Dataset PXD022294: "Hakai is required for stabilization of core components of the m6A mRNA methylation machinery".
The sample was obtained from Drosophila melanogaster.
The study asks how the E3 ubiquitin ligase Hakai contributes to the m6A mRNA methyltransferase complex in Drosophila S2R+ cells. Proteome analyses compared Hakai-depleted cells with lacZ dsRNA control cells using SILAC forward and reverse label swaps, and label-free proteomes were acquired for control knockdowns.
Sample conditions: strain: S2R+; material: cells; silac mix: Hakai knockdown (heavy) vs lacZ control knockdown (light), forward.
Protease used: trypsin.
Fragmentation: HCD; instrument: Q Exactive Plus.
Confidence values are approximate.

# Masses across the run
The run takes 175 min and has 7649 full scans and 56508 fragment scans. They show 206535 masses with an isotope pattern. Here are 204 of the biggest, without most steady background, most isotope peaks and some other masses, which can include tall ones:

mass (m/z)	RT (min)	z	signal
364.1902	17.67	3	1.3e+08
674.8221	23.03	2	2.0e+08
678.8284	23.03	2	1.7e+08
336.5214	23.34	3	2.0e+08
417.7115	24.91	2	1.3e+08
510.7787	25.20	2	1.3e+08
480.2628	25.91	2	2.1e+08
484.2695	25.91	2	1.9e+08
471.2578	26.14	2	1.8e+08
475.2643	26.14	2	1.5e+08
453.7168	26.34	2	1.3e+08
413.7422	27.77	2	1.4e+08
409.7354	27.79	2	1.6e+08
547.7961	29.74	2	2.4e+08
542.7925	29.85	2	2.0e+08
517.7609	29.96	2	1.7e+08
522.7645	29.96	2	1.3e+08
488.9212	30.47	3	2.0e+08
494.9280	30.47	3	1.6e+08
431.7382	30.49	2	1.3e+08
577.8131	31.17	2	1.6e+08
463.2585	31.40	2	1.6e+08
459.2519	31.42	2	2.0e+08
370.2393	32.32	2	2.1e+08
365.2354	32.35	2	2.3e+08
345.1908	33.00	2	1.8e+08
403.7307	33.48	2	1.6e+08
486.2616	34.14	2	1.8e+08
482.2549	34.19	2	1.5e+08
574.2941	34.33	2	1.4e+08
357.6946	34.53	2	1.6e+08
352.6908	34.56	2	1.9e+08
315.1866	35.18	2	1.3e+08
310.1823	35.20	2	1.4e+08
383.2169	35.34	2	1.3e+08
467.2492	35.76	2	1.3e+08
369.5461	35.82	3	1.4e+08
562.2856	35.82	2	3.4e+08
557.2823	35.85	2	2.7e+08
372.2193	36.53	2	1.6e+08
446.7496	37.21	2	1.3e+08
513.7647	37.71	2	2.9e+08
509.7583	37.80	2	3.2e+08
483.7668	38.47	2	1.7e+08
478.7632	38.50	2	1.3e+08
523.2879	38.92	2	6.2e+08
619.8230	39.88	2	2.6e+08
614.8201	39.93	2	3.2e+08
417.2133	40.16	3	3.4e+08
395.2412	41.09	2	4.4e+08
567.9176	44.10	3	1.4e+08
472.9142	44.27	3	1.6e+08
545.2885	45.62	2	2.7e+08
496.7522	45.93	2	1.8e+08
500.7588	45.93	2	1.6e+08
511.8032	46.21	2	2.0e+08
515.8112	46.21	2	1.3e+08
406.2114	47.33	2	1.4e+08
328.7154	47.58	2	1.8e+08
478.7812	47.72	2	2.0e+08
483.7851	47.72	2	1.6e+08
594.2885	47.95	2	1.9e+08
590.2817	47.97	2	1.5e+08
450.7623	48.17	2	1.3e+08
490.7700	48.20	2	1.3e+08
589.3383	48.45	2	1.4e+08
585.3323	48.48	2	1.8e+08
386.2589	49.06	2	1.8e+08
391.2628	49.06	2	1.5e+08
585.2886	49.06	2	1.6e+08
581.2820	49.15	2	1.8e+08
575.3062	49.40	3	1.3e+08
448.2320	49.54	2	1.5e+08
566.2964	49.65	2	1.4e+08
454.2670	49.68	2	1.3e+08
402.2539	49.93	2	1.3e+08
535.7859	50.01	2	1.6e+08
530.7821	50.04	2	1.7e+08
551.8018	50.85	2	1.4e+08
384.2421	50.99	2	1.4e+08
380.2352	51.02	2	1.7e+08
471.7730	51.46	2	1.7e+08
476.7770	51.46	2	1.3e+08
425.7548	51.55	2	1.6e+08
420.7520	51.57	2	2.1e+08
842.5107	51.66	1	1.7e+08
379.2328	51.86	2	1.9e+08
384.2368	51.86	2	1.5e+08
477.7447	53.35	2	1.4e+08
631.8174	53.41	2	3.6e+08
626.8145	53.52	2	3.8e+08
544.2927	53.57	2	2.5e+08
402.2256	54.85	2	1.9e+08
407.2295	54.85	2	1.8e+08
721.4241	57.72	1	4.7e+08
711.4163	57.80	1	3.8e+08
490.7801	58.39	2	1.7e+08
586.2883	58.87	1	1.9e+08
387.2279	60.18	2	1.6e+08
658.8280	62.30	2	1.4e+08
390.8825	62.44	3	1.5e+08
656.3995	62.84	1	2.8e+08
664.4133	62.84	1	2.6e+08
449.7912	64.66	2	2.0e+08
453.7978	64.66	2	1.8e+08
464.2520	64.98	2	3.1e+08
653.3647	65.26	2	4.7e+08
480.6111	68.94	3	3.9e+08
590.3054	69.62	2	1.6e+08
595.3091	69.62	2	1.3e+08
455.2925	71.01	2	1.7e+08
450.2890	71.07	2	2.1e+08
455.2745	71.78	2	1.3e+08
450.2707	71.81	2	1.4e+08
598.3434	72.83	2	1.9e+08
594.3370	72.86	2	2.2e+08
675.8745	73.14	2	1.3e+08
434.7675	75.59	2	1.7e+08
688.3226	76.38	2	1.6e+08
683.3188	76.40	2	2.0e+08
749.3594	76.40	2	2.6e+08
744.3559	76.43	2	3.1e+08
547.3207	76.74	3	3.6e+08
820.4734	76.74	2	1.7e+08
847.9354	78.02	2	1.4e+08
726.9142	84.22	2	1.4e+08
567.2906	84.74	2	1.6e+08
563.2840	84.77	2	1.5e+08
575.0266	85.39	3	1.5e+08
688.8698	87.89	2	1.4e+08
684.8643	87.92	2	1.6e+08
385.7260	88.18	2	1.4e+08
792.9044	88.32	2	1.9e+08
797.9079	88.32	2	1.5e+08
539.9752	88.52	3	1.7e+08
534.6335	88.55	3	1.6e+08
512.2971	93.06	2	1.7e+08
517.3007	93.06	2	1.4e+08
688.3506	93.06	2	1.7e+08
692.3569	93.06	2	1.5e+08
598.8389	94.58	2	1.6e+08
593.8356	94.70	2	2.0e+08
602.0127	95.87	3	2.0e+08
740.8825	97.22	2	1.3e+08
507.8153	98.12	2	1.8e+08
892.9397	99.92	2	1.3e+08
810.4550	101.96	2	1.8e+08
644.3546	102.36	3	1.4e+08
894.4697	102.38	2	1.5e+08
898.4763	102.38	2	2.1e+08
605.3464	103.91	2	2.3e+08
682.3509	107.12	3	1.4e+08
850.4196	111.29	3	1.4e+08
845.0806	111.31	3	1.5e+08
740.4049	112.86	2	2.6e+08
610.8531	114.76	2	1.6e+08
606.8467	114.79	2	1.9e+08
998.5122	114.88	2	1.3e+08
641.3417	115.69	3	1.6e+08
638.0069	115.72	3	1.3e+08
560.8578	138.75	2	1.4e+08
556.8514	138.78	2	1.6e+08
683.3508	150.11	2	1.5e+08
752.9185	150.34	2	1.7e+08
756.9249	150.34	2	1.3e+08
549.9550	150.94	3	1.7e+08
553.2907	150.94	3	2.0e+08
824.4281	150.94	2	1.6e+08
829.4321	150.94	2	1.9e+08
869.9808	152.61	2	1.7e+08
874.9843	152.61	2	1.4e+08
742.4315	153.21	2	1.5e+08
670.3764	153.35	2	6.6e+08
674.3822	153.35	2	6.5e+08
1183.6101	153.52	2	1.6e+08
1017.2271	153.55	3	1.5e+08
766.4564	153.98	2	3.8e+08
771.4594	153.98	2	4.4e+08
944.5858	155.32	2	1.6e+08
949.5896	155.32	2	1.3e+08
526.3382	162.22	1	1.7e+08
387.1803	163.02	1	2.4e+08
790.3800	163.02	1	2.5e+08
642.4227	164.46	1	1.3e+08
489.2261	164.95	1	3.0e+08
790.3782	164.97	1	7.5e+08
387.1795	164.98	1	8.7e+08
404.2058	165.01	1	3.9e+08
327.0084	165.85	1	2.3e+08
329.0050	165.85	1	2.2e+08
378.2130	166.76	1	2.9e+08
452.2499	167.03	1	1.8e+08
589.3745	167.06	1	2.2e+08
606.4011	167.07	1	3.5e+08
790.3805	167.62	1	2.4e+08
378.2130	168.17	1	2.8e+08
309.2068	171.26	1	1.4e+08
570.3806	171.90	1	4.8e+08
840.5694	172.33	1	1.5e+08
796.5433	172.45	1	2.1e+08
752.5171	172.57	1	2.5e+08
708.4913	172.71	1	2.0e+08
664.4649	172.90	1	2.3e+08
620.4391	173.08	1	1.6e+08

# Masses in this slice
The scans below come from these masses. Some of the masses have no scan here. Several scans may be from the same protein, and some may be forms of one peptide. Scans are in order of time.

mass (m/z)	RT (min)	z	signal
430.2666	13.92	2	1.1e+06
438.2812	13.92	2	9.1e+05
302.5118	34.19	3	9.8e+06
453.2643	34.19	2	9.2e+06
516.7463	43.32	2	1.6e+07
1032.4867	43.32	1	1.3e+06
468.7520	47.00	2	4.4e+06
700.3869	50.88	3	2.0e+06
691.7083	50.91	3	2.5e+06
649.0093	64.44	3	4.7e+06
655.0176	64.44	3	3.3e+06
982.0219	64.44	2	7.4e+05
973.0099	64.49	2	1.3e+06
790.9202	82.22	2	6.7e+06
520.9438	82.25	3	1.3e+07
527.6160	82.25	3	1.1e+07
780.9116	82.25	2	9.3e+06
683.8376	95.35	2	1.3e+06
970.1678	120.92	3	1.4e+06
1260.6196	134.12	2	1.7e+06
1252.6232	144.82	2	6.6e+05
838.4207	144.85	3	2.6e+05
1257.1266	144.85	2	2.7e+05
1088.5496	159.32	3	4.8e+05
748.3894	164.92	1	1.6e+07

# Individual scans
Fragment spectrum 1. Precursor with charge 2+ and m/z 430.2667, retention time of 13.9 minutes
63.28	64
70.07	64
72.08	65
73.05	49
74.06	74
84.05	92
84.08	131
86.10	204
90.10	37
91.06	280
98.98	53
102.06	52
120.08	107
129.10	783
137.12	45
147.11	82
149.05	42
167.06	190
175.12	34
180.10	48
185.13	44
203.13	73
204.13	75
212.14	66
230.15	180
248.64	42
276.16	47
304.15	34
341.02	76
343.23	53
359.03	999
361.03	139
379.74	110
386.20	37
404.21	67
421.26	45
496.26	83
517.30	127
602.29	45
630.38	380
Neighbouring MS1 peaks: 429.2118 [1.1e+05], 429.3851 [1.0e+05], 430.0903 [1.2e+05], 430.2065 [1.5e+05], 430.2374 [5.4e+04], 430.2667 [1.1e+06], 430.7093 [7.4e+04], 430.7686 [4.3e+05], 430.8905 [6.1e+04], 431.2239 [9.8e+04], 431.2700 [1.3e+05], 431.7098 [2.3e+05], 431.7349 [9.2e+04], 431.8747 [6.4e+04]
Candidates, best first: {"TKLIQEK": "confident"}
Peak identities: a1 = 74.06 | immonium E-18 = 84.05 | immonium K-17 = 84.08 | immonium L/I = 86.10 | immonium E = 102.06 | y1-18 = 129.10 | y1 = 147.11 | b2-18 = 212.14 | b2 = 230.15 | y2 = 276.16 | b3 = 343.23 | y6^2+ = 379.74 | y3-18 = 386.20 | y3 = 404.21 | p-18^2+ = 421.26 | y4 = 517.30 | y5 = 630.38

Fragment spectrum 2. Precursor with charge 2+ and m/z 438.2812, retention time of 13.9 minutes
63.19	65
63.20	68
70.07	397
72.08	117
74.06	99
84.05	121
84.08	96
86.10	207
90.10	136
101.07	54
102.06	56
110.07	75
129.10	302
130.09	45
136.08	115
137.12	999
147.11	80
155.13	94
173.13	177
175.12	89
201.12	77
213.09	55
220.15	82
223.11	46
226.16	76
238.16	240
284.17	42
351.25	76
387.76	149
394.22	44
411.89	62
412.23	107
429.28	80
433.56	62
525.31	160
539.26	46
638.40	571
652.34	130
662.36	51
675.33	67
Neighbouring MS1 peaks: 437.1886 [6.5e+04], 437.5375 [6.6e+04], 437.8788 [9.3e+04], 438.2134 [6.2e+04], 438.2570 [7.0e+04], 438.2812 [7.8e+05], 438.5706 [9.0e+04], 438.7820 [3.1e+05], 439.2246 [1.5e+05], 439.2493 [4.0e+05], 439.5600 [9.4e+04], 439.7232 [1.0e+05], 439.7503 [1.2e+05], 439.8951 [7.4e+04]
Candidates, best first: {"TK[Label:13C(6)15N(2)]LIQEK[Label:13C(6)15N(2)]": "confident"}
Peak identities: a1 = 74.06 | immonium E-18 = 84.05 | immonium L/I = 86.10 | immonium Q = 101.07 | immonium E = 102.06 | y1-18 = 137.12 | y1 = 155.13 | b2-18 = 220.15 | b2 = 238.16 | y2 = 284.17 | b3 = 351.25 | y6^2+ = 387.76 | y3-18 = 394.22 | y3 = 412.23 | p-18^2+ = 429.28 | y4 = 525.31 | y5 = 638.40

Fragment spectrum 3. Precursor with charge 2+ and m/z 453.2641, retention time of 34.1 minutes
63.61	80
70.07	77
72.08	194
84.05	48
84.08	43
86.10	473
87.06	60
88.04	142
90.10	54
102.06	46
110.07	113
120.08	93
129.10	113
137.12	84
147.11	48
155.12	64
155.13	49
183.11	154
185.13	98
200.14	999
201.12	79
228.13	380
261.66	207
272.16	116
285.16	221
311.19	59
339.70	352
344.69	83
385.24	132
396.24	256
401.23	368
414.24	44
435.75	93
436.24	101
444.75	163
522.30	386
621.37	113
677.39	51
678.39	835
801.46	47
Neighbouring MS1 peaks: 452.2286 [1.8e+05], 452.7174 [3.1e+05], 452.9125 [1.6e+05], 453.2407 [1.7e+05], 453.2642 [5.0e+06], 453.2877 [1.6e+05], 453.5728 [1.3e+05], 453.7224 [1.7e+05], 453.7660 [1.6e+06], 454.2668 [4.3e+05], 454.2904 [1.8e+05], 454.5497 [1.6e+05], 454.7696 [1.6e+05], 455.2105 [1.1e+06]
Candidates, best first: {"NLGVHISR[Label:13C(6)15N(4)]": "confident"}
Peak identities: immonium V = 72.08 | immonium L/I = 86.10 | a1 = 87.06 | immonium H = 110.07 | int IS-18 = 183.11 | y1 = 185.13 | a2 = 200.14 | int IS = 201.12 | b2 = 228.13 | y4^2+ = 261.66 | y2 = 272.16 | b3 = 285.16 | y5^2+ = 311.19 | y6^2+ = 339.70 | y3 = 385.24 | y7^2+ = 396.24 | p-17^2+ = 444.75 | y4 = 522.30 | y5 = 621.37 | y6 = 678.39

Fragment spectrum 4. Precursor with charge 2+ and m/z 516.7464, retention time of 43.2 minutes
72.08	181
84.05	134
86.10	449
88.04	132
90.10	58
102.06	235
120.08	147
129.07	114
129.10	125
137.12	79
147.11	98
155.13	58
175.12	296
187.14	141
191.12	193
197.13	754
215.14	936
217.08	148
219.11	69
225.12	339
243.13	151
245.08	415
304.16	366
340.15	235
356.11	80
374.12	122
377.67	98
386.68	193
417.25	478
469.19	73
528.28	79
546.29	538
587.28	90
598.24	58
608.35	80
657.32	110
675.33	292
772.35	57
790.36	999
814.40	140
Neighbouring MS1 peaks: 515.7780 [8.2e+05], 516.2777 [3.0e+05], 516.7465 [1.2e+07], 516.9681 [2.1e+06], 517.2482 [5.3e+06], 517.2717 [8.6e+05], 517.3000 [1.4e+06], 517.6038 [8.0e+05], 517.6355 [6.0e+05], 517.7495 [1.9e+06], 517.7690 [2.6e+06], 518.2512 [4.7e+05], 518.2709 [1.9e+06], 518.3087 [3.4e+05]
Candidates, best first: {"EIDEELER": "confident"}
Peak identities: immonium E-18 = 84.05 | immonium L/I = 86.10 | immonium D = 88.04 | a1 = 102.06 | y1 = 175.12 | a2 = 215.14 | int DE-28 = 217.08 | b2-18 = 225.12 | b2 = 243.13 | int DE = 245.08 | y2 = 304.16 | b3-18 = 340.15 | int DEE-18 = 356.11 | int DEE = 374.12 | y6-18^2+ = 386.68 | y3 = 417.25 | b4-18 = 469.19 | y4-18 = 528.28 | y4 = 546.29 | b5-18 = 598.24 | y5-18 = 657.32 | y5 = 675.33 | y6-18 = 772.35 | y6 = 790.36

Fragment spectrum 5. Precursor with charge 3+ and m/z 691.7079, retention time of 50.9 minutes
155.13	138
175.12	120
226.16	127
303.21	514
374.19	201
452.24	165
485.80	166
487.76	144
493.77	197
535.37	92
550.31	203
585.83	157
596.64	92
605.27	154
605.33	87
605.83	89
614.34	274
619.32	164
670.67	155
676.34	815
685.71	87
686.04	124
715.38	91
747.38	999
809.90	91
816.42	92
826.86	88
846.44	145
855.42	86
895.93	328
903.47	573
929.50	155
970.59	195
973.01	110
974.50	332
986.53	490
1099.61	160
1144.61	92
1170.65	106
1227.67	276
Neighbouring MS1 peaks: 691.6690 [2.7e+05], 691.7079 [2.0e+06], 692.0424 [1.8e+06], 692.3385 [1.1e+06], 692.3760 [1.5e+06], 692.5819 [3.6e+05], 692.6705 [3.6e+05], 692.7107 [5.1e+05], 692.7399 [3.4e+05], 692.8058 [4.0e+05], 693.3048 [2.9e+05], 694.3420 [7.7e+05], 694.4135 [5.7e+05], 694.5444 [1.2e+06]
Candidates, best first: {"KSTQAQATLGLAGVAGGSGDKR": "confident"}
Peak identities: y1 = 175.12 | y2 = 303.21 | y8^2+ = 374.19 | y10^2+ = 452.24 | y11^2+ = 487.76 | b10^2+ = 493.77 | b11^2+ = 550.31 | b12^2+ = 585.83 | b13-18^2+ = 605.33 | b13-17^2+ = 605.83 | b13^2+ = 614.34 | y6 = 619.32 | y7 = 676.34 | p-18^3+ = 685.71 | p-18^3+ M+1 = 686.04 | b7 = 715.38 | y8 = 747.38 | b8 = 816.42 | y9 = 846.44 | y10 = 903.47 | b9 = 929.50 | y21^2+ = 973.01 | y11 = 974.50 | b10 = 986.53 | b11 = 1099.61 | y13 = 1144.61 | b12 = 1170.65 | b13 = 1227.67

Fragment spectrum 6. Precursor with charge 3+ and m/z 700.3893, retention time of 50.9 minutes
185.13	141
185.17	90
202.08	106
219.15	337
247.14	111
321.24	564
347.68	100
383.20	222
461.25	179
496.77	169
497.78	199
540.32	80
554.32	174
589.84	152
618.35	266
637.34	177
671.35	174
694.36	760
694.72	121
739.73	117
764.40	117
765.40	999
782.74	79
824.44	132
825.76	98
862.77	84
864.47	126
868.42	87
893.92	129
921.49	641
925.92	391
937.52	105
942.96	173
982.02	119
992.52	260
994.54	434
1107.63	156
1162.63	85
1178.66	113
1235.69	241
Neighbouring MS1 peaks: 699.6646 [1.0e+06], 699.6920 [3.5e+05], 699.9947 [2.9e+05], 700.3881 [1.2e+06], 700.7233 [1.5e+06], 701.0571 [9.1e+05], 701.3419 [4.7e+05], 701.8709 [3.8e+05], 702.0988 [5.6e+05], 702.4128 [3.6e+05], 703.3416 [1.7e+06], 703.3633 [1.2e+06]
Candidates, best first: {"K[Label:13C(6)15N(2)]STQAQATLGLAGVAGGSGDK[Label:13C(6)15N(2)]R[Label:13C(6)15N(4)]": "confident"}
Peak identities: y1 = 185.13 | int GGS = 202.08 | y4^2+ = 247.14 | y2 = 321.24 | y7^2+ = 347.68 | y8^2+ = 383.20 | y10^2+ = 461.25 | y11^2+ = 496.77 | b10^2+ = 497.78 | b11^2+ = 554.32 | b12^2+ = 589.84 | b13^2+ = 618.35 | y6 = 637.34 | y7 = 694.36 | y8 = 765.40 | b8 = 824.44 | y9 = 864.47 | y10 = 921.49 | b9 = 937.52 | y21^2+ = 982.02 | y11 = 992.52 | b10 = 994.54 | b11 = 1107.63 | y13 = 1162.63 | b12 = 1178.66 | b13 = 1235.69

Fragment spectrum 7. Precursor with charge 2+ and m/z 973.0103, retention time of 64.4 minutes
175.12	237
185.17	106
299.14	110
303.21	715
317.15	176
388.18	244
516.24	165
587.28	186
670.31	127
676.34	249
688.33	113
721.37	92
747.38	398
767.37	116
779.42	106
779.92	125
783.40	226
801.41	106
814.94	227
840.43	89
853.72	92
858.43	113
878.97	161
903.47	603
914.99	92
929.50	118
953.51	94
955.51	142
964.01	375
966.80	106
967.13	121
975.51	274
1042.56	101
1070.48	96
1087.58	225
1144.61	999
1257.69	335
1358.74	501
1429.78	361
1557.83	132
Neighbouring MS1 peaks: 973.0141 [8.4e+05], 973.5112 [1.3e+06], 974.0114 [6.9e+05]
Relative to scan 5, this peptide measures about 128.10 Da lighter. The peaks in common include that scan's y1, y2, y7, y8, y10 and y13. Shifted by that mass: that scan's b7 to 587.28 (b6 here), b8 to 688.33 (b7 here), b9 to 801.41 (b8 here), b10 to 858.43 (b9 here), b12 to 1042.56 (b11 here).
Candidates, best first: {"STQAQATLGLAGVAGGSGDKR": "confident"}
Peak identities: y1 = 175.12 | b3-18 = 299.14 | y2 = 303.21 | b3 = 317.15 | b4 = 388.18 | b5 = 516.24 | b6 = 587.28 | b7-18 = 670.31 | y7 = 676.34 | b7 = 688.33 | y8 = 747.38 | y17^2+ = 779.42 | y17^2+ M+1 = 779.92 | b8-18 = 783.40 | b8 = 801.41 | y18^2+ = 814.94 | b9-18 = 840.43 | b9 = 858.43 | y19^2+ = 878.97 | y10 = 903.47 | y20^2+ = 929.50 | b10-18 = 953.51 | p-18^2+ = 964.01 | b11 = 1042.56 | y12 = 1087.58 | y13 = 1144.61 | y14 = 1257.69 | y15 = 1358.74 | y16 = 1429.78 | y17 = 1557.83

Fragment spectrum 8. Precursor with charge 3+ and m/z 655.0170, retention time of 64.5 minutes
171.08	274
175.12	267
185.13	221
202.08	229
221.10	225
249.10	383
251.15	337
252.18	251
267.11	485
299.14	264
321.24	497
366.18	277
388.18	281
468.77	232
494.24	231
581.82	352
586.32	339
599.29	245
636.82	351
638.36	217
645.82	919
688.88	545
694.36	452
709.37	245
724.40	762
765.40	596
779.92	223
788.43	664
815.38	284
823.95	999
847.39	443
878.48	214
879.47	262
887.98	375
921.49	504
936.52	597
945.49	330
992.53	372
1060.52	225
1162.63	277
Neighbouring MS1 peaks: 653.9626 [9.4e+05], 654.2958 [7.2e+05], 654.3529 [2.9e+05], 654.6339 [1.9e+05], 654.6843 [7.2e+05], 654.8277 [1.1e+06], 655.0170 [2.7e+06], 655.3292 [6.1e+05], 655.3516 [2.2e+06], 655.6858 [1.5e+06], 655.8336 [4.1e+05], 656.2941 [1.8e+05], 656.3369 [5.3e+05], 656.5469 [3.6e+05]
Relative to scan 6, the neutral mass is about 136.12 Da lighter. Shared peaks include that scan's y1, y2, y7, y8, y10, y11 and y13.
Candidates, best first: {"STQAQATLGLAGVAGGSGDK[Label:13C(6)15N(2)]R[Label:13C(6)15N(4)]": "confident"}
Peak identities: b2-18 = 171.08 | y1 = 185.13 | int GGS = 202.08 | b3-18 = 299.14 | y2 = 321.24 | b4 = 388.18 | y13^2+ = 581.82 | y14^2+ = 638.36 | y15^2+ = 688.88 | y7 = 694.36 | y16^2+ = 724.40 | y8 = 765.40 | y17-17^2+ = 779.92 | y17^2+ = 788.43 | y18^2+ = 823.95 | y19-17^2+ = 879.47 | y19^2+ = 887.98 | y10 = 921.49 | y11 = 992.53 | y13 = 1162.63

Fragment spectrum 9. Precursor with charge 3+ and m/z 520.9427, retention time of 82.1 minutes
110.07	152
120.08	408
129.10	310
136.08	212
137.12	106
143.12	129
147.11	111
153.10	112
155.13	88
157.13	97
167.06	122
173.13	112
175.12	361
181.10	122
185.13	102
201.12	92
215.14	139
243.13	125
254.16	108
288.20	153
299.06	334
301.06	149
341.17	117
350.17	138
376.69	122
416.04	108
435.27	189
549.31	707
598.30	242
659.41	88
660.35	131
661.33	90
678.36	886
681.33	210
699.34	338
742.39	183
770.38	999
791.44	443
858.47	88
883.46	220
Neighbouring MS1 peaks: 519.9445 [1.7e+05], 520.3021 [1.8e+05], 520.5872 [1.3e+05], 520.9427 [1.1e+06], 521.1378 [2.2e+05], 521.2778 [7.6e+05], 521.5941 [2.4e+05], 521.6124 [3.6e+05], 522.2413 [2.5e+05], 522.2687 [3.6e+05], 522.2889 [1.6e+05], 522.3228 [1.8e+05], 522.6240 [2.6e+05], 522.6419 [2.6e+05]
Candidates, best first: {"RPQTDTALENFIR": "confident"}
Peak identities: immonium F = 120.08 | int AL-28 = 157.13 | y1 = 175.12 | int AL = 185.13 | int LE-28 = 215.14 | int LE = 243.13 | b2 = 254.16 | y2 = 288.20 | b6-18^2+ = 341.17 | b6^2+ = 350.17 | b7-18^2+ = 376.69 | y3 = 435.27 | y4 = 549.31 | b5 = 598.30 | y5-18 = 660.35 | y5-17 = 661.33 | y5 = 678.36 | b6-18 = 681.33 | b6 = 699.34 | a7 = 742.39 | b7 = 770.38 | y6 = 791.44 | b8 = 883.46

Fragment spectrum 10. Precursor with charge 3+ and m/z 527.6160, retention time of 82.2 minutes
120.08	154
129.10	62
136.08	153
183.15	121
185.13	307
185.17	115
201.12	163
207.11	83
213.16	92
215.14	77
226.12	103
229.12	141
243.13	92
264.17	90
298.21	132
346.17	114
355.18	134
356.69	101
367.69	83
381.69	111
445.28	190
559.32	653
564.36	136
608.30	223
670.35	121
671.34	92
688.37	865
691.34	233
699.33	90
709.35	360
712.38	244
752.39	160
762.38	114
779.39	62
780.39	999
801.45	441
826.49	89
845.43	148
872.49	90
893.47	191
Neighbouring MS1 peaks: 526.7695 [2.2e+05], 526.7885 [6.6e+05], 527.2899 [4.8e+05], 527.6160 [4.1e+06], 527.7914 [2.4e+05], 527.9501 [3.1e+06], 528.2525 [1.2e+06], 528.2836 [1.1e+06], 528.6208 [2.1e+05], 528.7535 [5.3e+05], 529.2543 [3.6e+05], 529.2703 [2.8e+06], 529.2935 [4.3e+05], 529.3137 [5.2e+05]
Candidates, best first: {"R[Label:13C(6)15N(4)]PQTDTALENFIR[Label:13C(6)15N(4)]": "confident"}
Peak identities: immonium F = 120.08 | y1 = 185.13 | int LE-28 = 215.14 | int PQ = 226.12 | int LE = 243.13 | b2 = 264.17 | y2 = 298.21 | b6-18^2+ = 346.17 | b6^2+ = 355.18 | b7-18^2+ = 381.69 | y3 = 445.28 | y4 = 559.32 | b5 = 608.30 | y5-18 = 670.35 | y5-17 = 671.34 | y5 = 688.37 | b6-18 = 691.34 | b6 = 709.35 | a7 = 752.39 | b7-18 = 762.38 | b7 = 780.39 | y6 = 801.45 | y7 = 872.49 | b8 = 893.47

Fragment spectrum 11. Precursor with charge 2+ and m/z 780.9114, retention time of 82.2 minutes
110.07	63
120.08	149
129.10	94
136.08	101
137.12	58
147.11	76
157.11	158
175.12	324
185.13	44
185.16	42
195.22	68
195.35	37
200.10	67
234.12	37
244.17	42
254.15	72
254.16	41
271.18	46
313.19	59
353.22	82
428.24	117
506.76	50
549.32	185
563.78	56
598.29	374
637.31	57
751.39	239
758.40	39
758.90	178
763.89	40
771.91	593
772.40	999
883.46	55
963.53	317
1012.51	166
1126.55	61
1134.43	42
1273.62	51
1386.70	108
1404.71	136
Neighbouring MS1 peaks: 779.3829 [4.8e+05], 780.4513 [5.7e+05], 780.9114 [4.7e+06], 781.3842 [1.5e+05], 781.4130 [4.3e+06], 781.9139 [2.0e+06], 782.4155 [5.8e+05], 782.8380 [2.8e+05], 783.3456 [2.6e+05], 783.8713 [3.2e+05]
Same neutral mass as scan 9, in a different charge state and at about the same time. Shared peaks include that scan's b2, b5, b8, y1 and y4.
Candidates, best first: {"RPQTDTALENFIR": "confident"}
Peak identities: immonium F = 120.08 | y1-18 = 157.11 | y1 = 175.12 | int AL = 185.13 | b2 = 254.16 | y2-17 = 271.18 | b9^2+ = 506.76 | y4 = 549.32 | b10^2+ = 563.78 | b5 = 598.29 | b11^2+ = 637.31 | p-18^2+ = 771.91 | p-17^2+ = 772.40 | b8 = 883.46 | y8 = 963.53 | b9 = 1012.51 | b10 = 1126.55 | b11 = 1273.62 | b12 = 1386.70 | y12 = 1404.71

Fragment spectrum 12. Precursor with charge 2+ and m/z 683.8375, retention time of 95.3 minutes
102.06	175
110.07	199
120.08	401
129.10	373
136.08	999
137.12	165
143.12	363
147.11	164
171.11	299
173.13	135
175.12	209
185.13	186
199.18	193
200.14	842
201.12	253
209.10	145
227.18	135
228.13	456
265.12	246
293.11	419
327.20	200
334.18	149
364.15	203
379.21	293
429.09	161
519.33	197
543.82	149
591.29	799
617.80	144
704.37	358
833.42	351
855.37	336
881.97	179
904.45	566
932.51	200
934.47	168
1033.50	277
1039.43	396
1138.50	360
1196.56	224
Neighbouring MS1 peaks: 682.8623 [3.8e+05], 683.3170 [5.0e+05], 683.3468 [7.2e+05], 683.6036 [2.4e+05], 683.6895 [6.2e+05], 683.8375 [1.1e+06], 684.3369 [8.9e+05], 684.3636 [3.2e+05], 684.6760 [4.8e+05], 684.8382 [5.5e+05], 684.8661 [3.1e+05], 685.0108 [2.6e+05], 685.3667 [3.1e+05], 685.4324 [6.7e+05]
Candidates, best first: {"AVYEAQ[Deamidated]LPDGFR": "confident"}
Peak identities: immonium E = 102.06 | immonium F = 120.08 | immonium Y = 136.08 | a2 = 143.12 | b2 = 171.11 | y1 = 175.12 | int YE-28 = 265.12 | int YE = 293.11 | b3 = 334.18 | int YEA = 364.15 | y3 = 379.21 | y5 = 591.29 | y6 = 704.37 | y7 = 833.42 | y8 = 904.45 | y9 = 1033.50 | y10 = 1196.56

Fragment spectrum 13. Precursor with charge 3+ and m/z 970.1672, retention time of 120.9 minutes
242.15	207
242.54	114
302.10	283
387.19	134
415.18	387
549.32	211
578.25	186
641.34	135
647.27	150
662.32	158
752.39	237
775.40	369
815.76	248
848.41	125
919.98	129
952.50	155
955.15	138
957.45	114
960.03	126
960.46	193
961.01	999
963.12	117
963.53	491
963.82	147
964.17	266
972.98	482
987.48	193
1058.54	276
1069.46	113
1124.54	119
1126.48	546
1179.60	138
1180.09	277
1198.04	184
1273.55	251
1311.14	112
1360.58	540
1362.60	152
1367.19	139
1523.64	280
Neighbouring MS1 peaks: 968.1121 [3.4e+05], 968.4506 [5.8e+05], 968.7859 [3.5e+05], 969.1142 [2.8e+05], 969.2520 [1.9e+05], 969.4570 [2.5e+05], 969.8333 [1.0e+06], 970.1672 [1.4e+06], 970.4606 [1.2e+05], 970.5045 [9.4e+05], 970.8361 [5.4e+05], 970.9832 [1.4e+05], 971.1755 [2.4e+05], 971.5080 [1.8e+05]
Candidates, best first: {"AVYEAQLPDGFRRPQTDTALENFIR picked at isotope +1": "probable"}
Peak identities: int QL = 242.15 | y4 = 549.32 | b6 = 662.32 | b13^2+ = 752.39 | b7 = 775.40 | y16-17^2+ = 952.50 | y16^2+ = 961.01 | y8 = 963.53 | p-18^3+ = 963.82 | b17^2+ = 972.98 | b9 = 987.48 | y18-17^2+ = 1058.54 | y10 = 1179.60 | b21^2+ = 1180.09 | b24^2+ = 1367.19

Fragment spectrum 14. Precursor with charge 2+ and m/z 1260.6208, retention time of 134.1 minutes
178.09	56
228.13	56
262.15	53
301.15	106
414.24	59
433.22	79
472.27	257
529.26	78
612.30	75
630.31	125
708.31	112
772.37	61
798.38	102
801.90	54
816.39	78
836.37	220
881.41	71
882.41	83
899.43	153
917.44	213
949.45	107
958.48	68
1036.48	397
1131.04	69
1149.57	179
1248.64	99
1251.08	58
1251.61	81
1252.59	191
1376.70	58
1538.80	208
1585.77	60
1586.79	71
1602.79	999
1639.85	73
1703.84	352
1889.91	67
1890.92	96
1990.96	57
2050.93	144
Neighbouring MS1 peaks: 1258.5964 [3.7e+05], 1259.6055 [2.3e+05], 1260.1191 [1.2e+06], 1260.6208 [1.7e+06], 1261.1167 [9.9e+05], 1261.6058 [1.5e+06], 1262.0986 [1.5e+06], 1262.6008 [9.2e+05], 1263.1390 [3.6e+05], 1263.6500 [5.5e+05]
Candidates, best first: {"SVNLDTWTPEQVISLQQM[Oxidation]GNSR picked at isotope +1": "confident"}
Peak identities: int NL = 228.13 | y2 = 262.15 | b3 = 301.15 | b4 = 414.24 | y4 = 433.22 | b5 = 529.26 | b6-18 = 612.30 | b6 = 630.31 | y6 = 708.31 | y7-64 = 772.37 | b7-18 = 798.38 | y14^2+ = 801.90 | b7 = 816.39 | y7 = 836.37 | b8-18 = 899.43 | b8 = 917.44 | y8 = 949.45 | y9 = 1036.48 | y10 = 1149.57 | y11 = 1248.64 | y12 = 1376.70 | y14-64 = 1538.80 | y14-17 = 1585.77 | y14 = 1602.79 | y15-64 = 1639.85 | y15 = 1703.84 | y16 = 1889.91 | y16 M+1 = 1890.92 | y17 = 1990.96

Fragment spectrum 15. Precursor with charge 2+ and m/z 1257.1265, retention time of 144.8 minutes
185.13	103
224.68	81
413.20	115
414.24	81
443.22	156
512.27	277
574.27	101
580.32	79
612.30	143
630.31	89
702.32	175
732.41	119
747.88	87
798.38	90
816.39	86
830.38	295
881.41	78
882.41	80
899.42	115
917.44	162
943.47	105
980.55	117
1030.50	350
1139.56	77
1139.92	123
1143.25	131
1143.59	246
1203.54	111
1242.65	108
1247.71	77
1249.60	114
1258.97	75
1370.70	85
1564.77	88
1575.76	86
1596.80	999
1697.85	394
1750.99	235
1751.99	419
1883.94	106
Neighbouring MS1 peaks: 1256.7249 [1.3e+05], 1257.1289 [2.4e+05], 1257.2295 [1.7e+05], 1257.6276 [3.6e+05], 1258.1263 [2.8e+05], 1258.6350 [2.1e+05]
Candidates, best first: {"SVNLDTWTPEQVISLQQMGNSR[Label:13C(6)15N(4)]": "confident"}
Peak identities: y1 = 185.13 | b4 = 414.24 | y4 = 443.22 | y5 = 574.27 | b6-18 = 612.30 | b6 = 630.31 | y6 = 702.32 | b7-18 = 798.38 | b7 = 816.39 | y7 = 830.38 | b8-18 = 899.42 | b8 = 917.44 | y8 = 943.47 | y9 = 1030.50 | y10 = 1143.59 | y11 = 1242.65 | y12 = 1370.70 | y14 = 1596.80 | y15 = 1697.85 | y16 = 1883.94

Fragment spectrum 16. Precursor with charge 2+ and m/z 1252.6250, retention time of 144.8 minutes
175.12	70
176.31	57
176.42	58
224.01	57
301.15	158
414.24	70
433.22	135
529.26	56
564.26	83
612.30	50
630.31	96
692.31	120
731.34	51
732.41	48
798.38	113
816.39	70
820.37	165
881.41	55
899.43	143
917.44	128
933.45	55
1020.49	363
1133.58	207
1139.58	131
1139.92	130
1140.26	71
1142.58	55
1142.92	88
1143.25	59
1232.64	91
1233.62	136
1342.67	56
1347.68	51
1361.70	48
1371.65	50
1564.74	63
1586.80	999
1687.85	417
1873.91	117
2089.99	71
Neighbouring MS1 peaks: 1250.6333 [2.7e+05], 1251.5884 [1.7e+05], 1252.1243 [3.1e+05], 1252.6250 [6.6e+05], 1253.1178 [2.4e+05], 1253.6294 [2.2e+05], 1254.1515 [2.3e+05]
Candidates, best first: {"SVNLDTWTPEQVISLQQMGNSR picked at isotope +1": "confident"}
Peak identities: y1 = 175.12 | b3 = 301.15 | b4 = 414.24 | y4 = 433.22 | b5 = 529.26 | y5 = 564.26 | b6-18 = 612.30 | b6 = 630.31 | y6 = 692.31 | b7-18 = 798.38 | b7 = 816.39 | y7 = 820.37 | b8-18 = 899.43 | b8 = 917.44 | y8 = 933.45 | y9 = 1020.49 | y10 = 1133.58 | y11 = 1232.64 | y14 = 1586.80 | y15 = 1687.85 | y16 = 1873.91 | y18 = 2089.99

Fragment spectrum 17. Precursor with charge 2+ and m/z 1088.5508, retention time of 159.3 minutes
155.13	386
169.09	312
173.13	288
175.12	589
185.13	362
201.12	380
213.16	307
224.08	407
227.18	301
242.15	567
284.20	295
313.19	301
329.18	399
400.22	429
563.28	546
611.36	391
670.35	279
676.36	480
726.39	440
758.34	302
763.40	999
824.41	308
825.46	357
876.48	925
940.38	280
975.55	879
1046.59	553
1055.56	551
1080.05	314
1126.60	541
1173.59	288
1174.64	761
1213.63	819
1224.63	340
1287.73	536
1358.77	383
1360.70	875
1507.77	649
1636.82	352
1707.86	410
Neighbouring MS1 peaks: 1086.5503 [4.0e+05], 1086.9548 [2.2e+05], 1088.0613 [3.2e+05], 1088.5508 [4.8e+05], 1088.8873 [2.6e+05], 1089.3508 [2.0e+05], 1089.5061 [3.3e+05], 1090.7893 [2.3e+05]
Candidates, best first: no peptide assigned

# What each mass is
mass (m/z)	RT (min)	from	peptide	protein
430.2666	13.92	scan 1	TKLIQEK	RE02759p (Q8SWV3)
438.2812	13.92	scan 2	TK[Label:13C(6)15N(2)]LIQEK[Label:13C(6)15N(2)]	RE02759p (Q8SWV3)
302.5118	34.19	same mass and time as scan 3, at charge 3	NLGVHISR[Label:13C(6)15N(4)]	RE02759p (Q8SWV3)
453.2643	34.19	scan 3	NLGVHISR[Label:13C(6)15N(4)]	RE02759p (Q8SWV3)
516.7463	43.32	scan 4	EIDEELER	RE02759p (Q8SWV3)
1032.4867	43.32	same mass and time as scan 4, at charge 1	EIDEELER	RE02759p (Q8SWV3)
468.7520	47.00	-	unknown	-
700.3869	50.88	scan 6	K[Label:13C(6)15N(2)]STQAQATLGLAGVAGGSGDK[Label:13C(6)15N(2)]R[Label:13C(6)15N(4)]	RE02759p (Q8SWV3)
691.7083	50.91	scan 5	KSTQAQATLGLAGVAGGSGDKR	RE02759p (Q8SWV3)
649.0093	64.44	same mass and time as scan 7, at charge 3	STQAQATLGLAGVAGGSGDKR	RE02759p (Q8SWV3)
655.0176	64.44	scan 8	STQAQATLGLAGVAGGSGDK[Label:13C(6)15N(2)]R[Label:13C(6)15N(4)]	RE02759p (Q8SWV3)
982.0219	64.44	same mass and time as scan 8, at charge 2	STQAQATLGLAGVAGGSGDK[Label:13C(6)15N(2)]R[Label:13C(6)15N(4)]	RE02759p (Q8SWV3)
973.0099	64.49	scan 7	STQAQATLGLAGVAGGSGDKR	RE02759p (Q8SWV3)
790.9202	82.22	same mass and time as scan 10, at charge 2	R[Label:13C(6)15N(4)]PQTDTALENFIR[Label:13C(6)15N(4)]	RE02759p (Q8SWV3)
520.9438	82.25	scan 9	RPQTDTALENFIR	RE02759p (Q8SWV3)
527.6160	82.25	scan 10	R[Label:13C(6)15N(4)]PQTDTALENFIR[Label:13C(6)15N(4)]	RE02759p (Q8SWV3)
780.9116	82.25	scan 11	RPQTDTALENFIR	RE02759p (Q8SWV3)
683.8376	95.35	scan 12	AVYEAQ[Deamidated]LPDGFR	RE02759p (Q8SWV3)
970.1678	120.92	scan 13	AVYEAQLPDGFRRPQTDTALENFIR picked at isotope +1	RE02759p (Q8SWV3)
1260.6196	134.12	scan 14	SVNLDTWTPEQVISLQQM[Oxidation]GNSR picked at isotope +1	RE02759p (Q8SWV3)
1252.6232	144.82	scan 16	SVNLDTWTPEQVISLQQMGNSR picked at isotope +1	RE02759p (Q8SWV3)
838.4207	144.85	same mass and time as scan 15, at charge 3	SVNLDTWTPEQVISLQQMGNSR[Label:13C(6)15N(4)]	RE02759p (Q8SWV3)
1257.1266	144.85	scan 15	SVNLDTWTPEQVISLQQMGNSR[Label:13C(6)15N(4)]	RE02759p (Q8SWV3)
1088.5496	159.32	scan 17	unknown	-
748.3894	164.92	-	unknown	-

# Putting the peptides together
- Scans 1, 2, 3, 4, 5, 6, 7, 8, 9, 10, 11, 12, 13, 14, 15 and 16: 9 peptides of RE02759p (CG8243, Q8SWV3). These scans cover residues 10-16, 62-69, 72-93, 96-120, 146-153 and 159-180 of its 517 residues.